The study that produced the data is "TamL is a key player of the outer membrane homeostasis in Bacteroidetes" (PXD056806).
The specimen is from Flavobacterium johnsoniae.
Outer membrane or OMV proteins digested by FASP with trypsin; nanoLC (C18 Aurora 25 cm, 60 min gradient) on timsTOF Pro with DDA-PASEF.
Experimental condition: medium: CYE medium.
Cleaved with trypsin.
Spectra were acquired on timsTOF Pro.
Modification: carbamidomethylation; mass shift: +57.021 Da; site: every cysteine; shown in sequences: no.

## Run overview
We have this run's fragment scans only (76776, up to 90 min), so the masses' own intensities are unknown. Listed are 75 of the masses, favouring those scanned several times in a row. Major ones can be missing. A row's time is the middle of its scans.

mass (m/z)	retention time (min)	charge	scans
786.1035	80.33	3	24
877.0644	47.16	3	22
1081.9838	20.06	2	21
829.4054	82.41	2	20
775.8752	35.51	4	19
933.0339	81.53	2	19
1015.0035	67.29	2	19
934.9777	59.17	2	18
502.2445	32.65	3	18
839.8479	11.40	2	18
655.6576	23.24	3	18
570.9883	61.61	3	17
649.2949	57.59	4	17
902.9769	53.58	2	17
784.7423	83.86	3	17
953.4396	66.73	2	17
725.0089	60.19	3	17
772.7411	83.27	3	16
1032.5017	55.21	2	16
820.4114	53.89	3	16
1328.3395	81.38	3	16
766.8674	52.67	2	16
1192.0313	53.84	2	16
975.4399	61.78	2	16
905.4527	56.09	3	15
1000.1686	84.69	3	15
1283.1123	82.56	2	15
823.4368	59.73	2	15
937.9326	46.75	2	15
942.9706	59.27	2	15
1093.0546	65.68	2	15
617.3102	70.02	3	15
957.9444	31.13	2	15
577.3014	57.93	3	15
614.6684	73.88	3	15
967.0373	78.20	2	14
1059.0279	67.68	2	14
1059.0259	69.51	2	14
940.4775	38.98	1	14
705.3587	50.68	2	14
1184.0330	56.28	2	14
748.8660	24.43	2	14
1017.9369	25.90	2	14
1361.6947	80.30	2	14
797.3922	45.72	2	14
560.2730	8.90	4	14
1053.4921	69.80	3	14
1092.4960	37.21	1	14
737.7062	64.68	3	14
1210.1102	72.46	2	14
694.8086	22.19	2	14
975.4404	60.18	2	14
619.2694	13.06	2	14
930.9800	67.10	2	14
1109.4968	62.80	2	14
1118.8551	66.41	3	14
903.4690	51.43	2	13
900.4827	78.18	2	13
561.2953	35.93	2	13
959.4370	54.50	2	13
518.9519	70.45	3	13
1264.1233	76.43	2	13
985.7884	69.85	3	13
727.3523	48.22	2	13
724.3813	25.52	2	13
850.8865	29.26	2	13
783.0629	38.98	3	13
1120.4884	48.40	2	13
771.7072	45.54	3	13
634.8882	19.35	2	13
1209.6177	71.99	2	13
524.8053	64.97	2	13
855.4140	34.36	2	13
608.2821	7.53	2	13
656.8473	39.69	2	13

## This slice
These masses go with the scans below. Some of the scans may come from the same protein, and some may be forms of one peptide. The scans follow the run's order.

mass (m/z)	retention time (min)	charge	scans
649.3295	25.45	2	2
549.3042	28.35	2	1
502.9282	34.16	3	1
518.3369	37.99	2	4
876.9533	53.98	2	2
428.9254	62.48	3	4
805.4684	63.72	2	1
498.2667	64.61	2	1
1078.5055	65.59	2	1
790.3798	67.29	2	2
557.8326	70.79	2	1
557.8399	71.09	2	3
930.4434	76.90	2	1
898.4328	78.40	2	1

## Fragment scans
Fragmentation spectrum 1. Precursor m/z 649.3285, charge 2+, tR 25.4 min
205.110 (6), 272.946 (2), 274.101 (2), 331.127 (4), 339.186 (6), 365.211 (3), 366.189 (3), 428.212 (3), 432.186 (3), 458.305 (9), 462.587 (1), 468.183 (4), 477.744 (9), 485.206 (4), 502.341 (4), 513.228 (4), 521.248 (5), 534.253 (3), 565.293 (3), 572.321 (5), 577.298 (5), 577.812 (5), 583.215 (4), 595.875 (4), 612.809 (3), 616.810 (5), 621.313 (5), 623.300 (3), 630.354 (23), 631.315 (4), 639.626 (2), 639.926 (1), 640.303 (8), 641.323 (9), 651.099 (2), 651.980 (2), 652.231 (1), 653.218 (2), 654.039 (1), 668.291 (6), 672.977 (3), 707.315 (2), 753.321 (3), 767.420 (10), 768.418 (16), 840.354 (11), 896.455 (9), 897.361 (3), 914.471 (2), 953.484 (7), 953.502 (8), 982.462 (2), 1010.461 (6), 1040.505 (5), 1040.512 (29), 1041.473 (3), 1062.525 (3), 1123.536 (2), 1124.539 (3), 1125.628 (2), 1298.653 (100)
Matched peaks:
m/z 274.101: int SGE
m/z 458.305: y(4)
m/z 513.228: b(6)-H2O
m/z 577.298: y(11)²⁺
m/z 630.354: y(6)
m/z 640.303: a(7)
m/z 668.291: b(7)
m/z 707.315: b(8)-H2O
m/z 767.420: y(7)
m/z 840.354: b(9)
m/z 896.455: y(8)
m/z 897.361: b(10)
m/z 953.484: y(9)
m/z 982.462: a(11)
m/z 1010.461: b(11)
m/z 1040.512: y(10)
m/z 1123.536: b(12)
Match: GSLSGEHGDGILR
Est. probability: 0.99

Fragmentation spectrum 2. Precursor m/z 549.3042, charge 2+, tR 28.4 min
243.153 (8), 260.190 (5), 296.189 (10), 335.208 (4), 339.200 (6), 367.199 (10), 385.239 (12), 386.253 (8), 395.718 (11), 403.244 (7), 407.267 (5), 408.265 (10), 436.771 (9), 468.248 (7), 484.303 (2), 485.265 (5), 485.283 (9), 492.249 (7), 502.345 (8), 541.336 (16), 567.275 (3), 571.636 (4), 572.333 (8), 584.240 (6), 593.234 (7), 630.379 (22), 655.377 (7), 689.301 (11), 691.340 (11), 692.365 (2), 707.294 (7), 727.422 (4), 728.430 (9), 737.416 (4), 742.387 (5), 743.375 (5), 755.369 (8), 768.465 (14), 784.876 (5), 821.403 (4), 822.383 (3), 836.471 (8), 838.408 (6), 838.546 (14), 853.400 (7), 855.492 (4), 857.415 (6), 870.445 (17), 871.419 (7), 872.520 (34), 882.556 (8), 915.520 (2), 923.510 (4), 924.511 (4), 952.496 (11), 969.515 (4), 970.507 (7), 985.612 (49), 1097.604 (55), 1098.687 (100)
Matched peaks:
m/z 339.200: b(3)-NH3
m/z 407.267: y(3)
m/z 485.265: y(8)²⁺
m/z 691.340: b(6)
m/z 742.387: y(6)
m/z 821.403: b(7)-NH3
m/z 838.408: b(7)
m/z 853.400: y(7)-NH3
m/z 870.445: y(7)
m/z 952.496: y(8)-NH3
m/z 969.515: y(8)
m/z 1097.604: precursor
Match: KVQGDYFIK
Est. probability: 0.90

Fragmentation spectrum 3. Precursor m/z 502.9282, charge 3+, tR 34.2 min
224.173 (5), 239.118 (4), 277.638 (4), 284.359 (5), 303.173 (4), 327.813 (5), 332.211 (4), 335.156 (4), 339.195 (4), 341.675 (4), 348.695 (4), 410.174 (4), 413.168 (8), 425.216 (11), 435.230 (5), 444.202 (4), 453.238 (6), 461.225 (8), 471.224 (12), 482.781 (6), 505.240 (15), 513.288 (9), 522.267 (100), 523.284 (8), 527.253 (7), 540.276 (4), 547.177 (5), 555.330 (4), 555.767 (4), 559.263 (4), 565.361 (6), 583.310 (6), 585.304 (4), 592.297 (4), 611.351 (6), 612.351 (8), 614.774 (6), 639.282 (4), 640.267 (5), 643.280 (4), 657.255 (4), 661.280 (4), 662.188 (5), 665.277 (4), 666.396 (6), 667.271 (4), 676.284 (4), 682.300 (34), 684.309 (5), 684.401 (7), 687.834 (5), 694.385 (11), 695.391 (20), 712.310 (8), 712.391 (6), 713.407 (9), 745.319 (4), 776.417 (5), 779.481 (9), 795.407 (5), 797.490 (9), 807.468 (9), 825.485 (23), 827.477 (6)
Matched peaks:
m/z 224.173: b(2)-H2O
m/z 425.216: y(3)
m/z 471.224: int PSAGGT
m/z 505.240: y(4)-NH3
m/z 522.267: y(4)
m/z 585.304: b(12)²⁺
m/z 611.351: b(7)
m/z 665.277: y(5)-NH3
m/z 682.300: y(5)
m/z 684.401: a(8)
m/z 694.385: b(8)-H2O
m/z 712.391: b(8)
m/z 797.490: a(9)
m/z 807.468: b(9)-H2O
m/z 825.485: b(9)
Match: KLPSAGGTLCPSYR
Est. probability: 0.90

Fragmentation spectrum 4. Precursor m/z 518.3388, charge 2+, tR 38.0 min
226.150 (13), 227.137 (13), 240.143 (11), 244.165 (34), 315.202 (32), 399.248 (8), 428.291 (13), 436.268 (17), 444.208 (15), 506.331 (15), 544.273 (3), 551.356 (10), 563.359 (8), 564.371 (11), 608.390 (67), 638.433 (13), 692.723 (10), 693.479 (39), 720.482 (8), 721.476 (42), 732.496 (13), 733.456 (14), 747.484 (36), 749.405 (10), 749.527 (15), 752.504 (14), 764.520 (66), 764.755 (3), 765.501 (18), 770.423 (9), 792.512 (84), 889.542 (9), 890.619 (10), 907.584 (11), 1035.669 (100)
Matched peaks:
m/z 227.137: y(2)-NH3
m/z 244.165: y(2)
m/z 315.202: y(3)
m/z 428.291: y(4)
m/z 608.390: b(5)
m/z 638.433: y(6)
m/z 693.479: a(6)
m/z 721.476: b(6)
m/z 764.520: a(7)
m/z 792.512: b(7)
m/z 1035.669: precursor
Match: RQLPLLAPK
Est. probability: 0.98

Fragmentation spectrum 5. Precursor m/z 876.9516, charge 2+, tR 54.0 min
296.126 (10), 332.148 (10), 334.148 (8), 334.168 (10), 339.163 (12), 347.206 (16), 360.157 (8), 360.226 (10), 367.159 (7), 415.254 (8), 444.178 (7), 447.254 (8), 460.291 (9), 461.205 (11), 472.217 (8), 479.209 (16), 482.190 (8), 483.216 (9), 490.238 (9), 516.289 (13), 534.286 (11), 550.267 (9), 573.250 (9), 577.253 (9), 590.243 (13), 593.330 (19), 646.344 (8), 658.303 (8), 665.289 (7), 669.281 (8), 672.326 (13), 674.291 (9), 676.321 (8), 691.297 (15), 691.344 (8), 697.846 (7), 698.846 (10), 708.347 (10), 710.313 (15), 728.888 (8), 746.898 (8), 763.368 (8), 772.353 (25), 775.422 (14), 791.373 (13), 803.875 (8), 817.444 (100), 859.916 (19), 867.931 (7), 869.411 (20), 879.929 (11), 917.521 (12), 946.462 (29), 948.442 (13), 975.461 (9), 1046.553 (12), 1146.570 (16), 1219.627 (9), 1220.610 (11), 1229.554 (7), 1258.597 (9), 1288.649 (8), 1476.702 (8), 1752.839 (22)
Matched peaks:
m/z 360.226: b(3)
m/z 447.254: b(4)
m/z 516.289: b(5)-H2O
m/z 534.286: b(5)
m/z 646.344: y(7)-NH3
m/z 708.347: b(7)
m/z 817.444: y(9)
m/z 867.931: precursor-H2O²⁺
m/z 1219.627: y(13)
m/z 1288.649: y(14)-H2O
Match: LFVSSSSEVPGSASASIK
Est. probability: 0.90

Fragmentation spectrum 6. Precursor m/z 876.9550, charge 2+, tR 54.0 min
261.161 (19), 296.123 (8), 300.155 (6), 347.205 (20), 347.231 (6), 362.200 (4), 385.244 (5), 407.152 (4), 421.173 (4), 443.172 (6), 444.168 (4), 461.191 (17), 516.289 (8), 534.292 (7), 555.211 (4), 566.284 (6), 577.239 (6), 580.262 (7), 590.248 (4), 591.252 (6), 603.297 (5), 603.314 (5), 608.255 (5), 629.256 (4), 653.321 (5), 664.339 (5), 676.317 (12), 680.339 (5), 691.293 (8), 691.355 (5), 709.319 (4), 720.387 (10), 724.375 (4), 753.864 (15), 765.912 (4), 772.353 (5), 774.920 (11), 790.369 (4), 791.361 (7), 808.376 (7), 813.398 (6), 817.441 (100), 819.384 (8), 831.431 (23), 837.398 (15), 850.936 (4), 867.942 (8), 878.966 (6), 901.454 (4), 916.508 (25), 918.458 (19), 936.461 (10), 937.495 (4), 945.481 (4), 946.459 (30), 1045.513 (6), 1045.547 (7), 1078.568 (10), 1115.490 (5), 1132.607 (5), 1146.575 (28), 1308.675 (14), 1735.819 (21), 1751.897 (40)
Matched peaks:
m/z 261.161: b(2)
m/z 347.231: y(3)
m/z 516.289: b(5)-H2O
m/z 534.292: b(5)
m/z 603.314: b(6)-H2O
m/z 720.387: y(8)
m/z 817.441: y(9)
m/z 819.384: b(8)-H2O
m/z 837.398: b(8)
m/z 867.942: precursor-H2O²⁺
m/z 916.508: y(10)
m/z 918.458: b(9)-H2O
m/z 936.461: b(9)
m/z 1045.547: y(11)
Match: LFVSSSSEVPGSASASIK
Est. probability: 0.90
Probable co-eluting peptide: ETTEFTVNGQDALATR/2 at m/z 876.92, with y(3) 347.205, b(5) 608.255, b(7) 808.376, y(8) 831.431

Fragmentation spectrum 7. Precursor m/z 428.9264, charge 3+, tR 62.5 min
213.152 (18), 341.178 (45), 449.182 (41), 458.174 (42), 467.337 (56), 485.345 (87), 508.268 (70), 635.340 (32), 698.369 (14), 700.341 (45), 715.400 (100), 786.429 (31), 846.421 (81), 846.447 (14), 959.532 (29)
Matched peaks:
m/z 467.337: y(4)-H2O
m/z 485.345: y(4)
m/z 698.369: y(6)-NH3
m/z 715.400: y(6)
m/z 846.447: y(7)
m/z 959.532: y(8)
Match: VLLLMDDPKLK
Est. probability: 0.90

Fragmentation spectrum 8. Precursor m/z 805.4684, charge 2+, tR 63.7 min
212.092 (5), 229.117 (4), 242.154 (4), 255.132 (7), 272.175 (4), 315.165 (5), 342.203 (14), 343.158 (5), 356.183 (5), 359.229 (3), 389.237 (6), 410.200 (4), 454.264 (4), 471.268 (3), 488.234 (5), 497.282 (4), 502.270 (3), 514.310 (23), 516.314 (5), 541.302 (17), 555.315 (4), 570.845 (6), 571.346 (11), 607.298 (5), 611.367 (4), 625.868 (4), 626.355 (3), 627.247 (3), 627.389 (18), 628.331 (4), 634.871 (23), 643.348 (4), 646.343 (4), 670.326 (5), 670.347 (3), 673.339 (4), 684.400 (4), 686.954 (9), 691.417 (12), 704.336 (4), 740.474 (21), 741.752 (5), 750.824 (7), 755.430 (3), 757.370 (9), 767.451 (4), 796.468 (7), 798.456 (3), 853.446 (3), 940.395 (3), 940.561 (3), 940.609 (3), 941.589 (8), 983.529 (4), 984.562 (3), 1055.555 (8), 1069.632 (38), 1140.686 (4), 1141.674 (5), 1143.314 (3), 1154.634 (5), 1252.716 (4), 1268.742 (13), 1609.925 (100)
Matched peaks:
m/z 229.117: b(2)
m/z 272.175: y(2)
m/z 342.203: b(3)
m/z 497.282: y(4)-NH3
m/z 514.310: y(4)
m/z 541.302: b(5)
m/z 570.845: y(10)²⁺
m/z 625.868: y(11)-H2O²⁺
m/z 626.355: y(11)-NH3²⁺
m/z 627.389: y(5)
m/z 634.871: y(11)²⁺
m/z 670.347: b(6)
m/z 691.417: y(12)²⁺
m/z 740.474: y(6)
m/z 757.370: b(7)
m/z 796.468: precursor-H2O²⁺
m/z 853.446: b(8)-NH3
m/z 940.609: y(8)
m/z 983.529: b(9)
m/z 1069.632: y(9)
m/z 1140.686: y(10)
m/z 1268.742: y(11)
m/z 1609.925: precursor
Match: DIIQAESIIINKPR
Est. probability: 0.99

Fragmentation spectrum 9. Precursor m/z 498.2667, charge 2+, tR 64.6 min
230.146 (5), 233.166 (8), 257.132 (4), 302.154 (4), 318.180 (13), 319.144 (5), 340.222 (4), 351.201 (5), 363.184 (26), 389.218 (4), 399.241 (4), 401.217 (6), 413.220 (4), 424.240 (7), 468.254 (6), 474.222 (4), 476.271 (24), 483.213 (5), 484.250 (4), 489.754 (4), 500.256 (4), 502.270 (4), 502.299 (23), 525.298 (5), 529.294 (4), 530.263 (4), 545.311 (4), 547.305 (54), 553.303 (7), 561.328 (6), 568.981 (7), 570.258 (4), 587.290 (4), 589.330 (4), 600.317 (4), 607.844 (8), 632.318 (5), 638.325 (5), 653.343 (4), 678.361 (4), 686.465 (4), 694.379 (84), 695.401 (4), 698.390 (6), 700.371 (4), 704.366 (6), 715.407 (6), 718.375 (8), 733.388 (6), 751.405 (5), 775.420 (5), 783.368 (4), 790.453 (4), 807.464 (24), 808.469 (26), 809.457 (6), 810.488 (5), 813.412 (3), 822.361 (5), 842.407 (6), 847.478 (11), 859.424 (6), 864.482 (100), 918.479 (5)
Matched peaks:
m/z 302.154: b(3)
m/z 318.180: int GLF
m/z 363.184: y(3)
m/z 389.218: int GLFA
m/z 424.240: y(8)-NH3²⁺
m/z 476.271: y(4)
m/z 489.754: precursor-NH3²⁺
m/z 529.294: y(5)-H2O
m/z 547.305: y(5)
m/z 694.379: y(6)
m/z 807.464: y(7)
m/z 864.482: y(8)
Match: MGLFALSEK
Est. probability: 0.99

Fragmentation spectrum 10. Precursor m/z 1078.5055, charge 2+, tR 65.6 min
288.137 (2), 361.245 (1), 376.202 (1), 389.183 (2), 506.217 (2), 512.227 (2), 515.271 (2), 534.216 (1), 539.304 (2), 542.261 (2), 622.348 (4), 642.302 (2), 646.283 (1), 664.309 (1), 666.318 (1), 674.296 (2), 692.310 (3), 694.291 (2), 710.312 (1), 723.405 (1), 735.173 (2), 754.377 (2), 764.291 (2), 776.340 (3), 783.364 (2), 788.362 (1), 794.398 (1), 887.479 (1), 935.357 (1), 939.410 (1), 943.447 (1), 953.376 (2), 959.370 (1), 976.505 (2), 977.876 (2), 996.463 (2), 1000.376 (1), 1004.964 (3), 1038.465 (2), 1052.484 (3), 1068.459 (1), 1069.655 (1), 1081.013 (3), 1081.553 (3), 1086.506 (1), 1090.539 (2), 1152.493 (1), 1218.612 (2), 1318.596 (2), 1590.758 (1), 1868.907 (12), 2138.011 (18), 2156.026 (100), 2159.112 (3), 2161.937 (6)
Matched peaks:
m/z 288.137: b(2)
m/z 361.245: y(3)
m/z 389.183: b(3)
m/z 622.348: y(6)
m/z 692.310: b(6)-H2O
m/z 710.312: b(6)
m/z 723.405: y(7)
m/z 939.410: b(8)
m/z 1068.459: b(9)
m/z 1152.493: b(10)-NH3
m/z 1868.907: y(17)
m/z 2156.026: precursor
Match: TWTGTYTQETTYTGFGTIK
Est. probability: 0.90

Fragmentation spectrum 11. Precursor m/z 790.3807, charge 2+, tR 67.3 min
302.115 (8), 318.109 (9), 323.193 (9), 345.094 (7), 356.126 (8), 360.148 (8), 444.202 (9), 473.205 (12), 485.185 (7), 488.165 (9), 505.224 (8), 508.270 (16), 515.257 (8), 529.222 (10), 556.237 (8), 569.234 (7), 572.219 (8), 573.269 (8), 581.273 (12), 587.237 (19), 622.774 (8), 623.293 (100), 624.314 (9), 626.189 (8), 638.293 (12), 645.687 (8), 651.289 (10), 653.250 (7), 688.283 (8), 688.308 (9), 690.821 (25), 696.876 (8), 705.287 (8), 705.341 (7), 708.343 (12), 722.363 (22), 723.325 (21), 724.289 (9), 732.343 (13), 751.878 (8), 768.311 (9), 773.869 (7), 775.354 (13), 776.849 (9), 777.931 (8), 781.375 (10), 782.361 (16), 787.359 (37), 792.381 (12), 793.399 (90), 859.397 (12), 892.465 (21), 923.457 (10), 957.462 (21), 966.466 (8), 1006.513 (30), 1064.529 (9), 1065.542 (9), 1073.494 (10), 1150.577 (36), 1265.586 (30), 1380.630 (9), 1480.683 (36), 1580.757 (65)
Matched peaks:
m/z 302.115: int DW
m/z 508.270: y(3)
m/z 556.237: b(6)-H2O
m/z 623.293: y(4)
m/z 688.283: b(7)
m/z 705.341: y(5)-NH3
m/z 722.363: y(5)
m/z 781.375: precursor-H2O²⁺
m/z 787.359: b(8)
m/z 793.399: y(6)
m/z 892.465: y(7)
m/z 957.462: b(10)
m/z 1006.513: y(8)
m/z 1150.577: y(10)
m/z 1265.586: y(11)
m/z 1480.683: y(13)
Match: VTNDSGNVAVDWFR
Est. probability: 0.99

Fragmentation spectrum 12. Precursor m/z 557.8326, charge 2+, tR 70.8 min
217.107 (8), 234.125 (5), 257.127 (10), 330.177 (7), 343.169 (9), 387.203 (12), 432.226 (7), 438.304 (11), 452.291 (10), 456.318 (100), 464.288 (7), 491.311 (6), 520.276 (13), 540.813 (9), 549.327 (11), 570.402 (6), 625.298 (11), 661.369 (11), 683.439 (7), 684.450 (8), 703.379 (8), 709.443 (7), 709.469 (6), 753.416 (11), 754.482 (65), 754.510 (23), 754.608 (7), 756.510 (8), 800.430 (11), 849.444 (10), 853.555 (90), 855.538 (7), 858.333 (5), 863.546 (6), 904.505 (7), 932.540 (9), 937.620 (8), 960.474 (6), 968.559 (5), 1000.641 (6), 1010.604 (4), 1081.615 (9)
Matched peaks:
m/z 234.125: a(2)
m/z 432.226: b(4)
m/z 456.318: y(4)
m/z 549.327: precursor-NH3²⁺
m/z 683.439: y(6)
m/z 754.482: y(7)
m/z 853.555: y(8)
m/z 968.559: b(9)
Match: NFVANLPLVK
Est. probability: 0.99

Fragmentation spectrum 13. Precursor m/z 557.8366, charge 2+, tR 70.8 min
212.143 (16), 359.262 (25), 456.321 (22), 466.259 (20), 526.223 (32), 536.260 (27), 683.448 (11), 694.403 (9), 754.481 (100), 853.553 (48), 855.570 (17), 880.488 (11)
Same precursor as scan 12 and at about the same time. Shared peaks include that scan's y(4), y(6), y(7) and y(8).
Matched peaks:
m/z 359.262: y(3)
m/z 456.321: y(4)
m/z 683.448: y(6)
m/z 754.481: y(7)
m/z 853.553: y(8)
Match: NFVANLPLVK
Est. probability: 0.99

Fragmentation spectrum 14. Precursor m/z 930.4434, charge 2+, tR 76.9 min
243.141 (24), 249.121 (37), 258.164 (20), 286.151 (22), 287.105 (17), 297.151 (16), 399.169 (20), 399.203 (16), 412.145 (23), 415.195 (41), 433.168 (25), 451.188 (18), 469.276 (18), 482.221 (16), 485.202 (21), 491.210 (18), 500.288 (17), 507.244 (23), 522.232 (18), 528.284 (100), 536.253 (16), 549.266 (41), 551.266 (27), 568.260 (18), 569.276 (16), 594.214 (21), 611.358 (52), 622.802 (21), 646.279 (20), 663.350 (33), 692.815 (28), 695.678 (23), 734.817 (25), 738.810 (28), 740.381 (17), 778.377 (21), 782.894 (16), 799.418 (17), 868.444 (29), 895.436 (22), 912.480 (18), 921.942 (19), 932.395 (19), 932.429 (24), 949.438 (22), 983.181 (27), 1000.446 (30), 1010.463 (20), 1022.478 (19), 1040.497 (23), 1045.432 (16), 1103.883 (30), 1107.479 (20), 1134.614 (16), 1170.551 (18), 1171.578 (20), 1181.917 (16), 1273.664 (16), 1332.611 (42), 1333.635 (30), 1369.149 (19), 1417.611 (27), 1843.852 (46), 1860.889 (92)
Matched peaks:
m/z 258.164: a(2)
m/z 286.151: b(2)
m/z 415.195: b(3)
m/z 500.288: a(4)
m/z 528.284: b(4)
m/z 611.358: y(5)
m/z 921.942: precursor-NH3²⁺
m/z 949.438: b(7)
m/z 1022.478: y(9)-H2O
m/z 1040.497: y(9)
m/z 1332.611: y(11)
Match: WVELYEENGEFFLGK
Est. probability: 0.90

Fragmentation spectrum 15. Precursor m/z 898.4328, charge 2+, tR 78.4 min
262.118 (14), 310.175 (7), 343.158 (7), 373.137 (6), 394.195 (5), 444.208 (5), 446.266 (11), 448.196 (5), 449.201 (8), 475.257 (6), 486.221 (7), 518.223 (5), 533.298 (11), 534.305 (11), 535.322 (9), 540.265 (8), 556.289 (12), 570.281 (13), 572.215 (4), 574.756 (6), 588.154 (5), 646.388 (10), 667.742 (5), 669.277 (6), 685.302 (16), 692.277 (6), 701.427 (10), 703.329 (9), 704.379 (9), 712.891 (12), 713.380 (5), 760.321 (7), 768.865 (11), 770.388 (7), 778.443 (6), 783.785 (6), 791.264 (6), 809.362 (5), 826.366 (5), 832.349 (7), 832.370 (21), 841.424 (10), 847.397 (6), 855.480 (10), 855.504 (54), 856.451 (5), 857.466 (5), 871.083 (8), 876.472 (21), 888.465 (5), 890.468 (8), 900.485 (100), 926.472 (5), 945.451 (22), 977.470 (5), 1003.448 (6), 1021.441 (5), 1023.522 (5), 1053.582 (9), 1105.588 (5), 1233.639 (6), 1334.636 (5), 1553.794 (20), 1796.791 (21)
Matched peaks:
m/z 262.118: b(2)
m/z 446.266: y(4)
m/z 448.196: b(3)
m/z 533.298: y(5)
m/z 646.388: y(6)
m/z 692.277: b(5)
m/z 876.472: y(8)
m/z 1021.441: b(8)
m/z 1233.639: y(11)
Match: NFWDEDLTEISGLTR
Est. probability: 0.90

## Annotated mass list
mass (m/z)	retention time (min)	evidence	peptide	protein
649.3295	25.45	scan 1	GSLSGEHGDGILR	D-lactate dehydrogenase (Cytochrome) (A5FAF2)
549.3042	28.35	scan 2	KVQGDYFIK	Hypothetical lipoprotein (A5FG88)
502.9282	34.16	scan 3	KLPSAGGTLCPSYR	D-lactate dehydrogenase (Cytochrome) (A5FAF2)
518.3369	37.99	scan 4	RQLPLLAPK	D-lactate dehydrogenase (Cytochrome) (A5FAF2)
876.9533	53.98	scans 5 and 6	LFVSSSSEVPGSASASIK	Hypothetical lipoprotein (A5FG88)
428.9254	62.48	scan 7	VLLLMDDPKLK	Lipoprotein (A0A1M5JPG0)
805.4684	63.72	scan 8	DIIQAESIIINKPR	DUF748 domain-containing protein (A0A1J7BXH7)
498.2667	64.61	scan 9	MGLFALSEK	Candidate beta-xylosidase/alpha-L-arabinofuranosidase Glycoside hydrolase family 43 (A5FC13)
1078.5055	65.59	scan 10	TWTGTYTQETTYTGFGTIK	Hypothetical lipoprotein (A5FG88)
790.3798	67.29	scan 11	VTNDSGNVAVDWFR	Candidate beta-xylosidase/alpha-L-arabinofuranosidase Glycoside hydrolase family 43 (A5FC13)
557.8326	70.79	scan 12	NFVANLPLVK	D-lactate dehydrogenase (Cytochrome) (A5FAF2)
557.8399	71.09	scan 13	NFVANLPLVK	D-lactate dehydrogenase (Cytochrome) (A5FAF2)
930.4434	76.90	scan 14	WVELYEENGEFFLGK	Lipoprotein (A0A1M5JPG0)
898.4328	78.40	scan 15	NFWDEDLTEISGLTR	Tagaturonate reductase (A0A1M5QGE0)

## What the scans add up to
- Scans 1, 3, 4, 12 and 13: 4 peptides of D-lactate dehydrogenase (Cytochrome) (Fjoh_4811, A5FAF2). These scans cover residues 479-491, 573-586, 685-694 and 703-711 of its 971 residues.
- Scans 2, 5, 6 and 10: 3 peptides of Hypothetical lipoprotein (Fjoh_2753, A5FG88). These scans cover residues 79-105 and 137-155 of its 230 residues.
- Scans 7 and 14: 2 peptides of Lipoprotein (SAMN05444388_102637, A0A1M5JPG0). These scans cover residues 80-94 and 120-130 of its 269 residues.
- Scans 9 and 11: 2 peptides of Candidate beta-xylosidase/alpha-L-arabinofuranosidase Glycoside hydrolase family 43 (Fjoh_4249, A5FC13). These scans cover residues 507-529 of its 532 residues.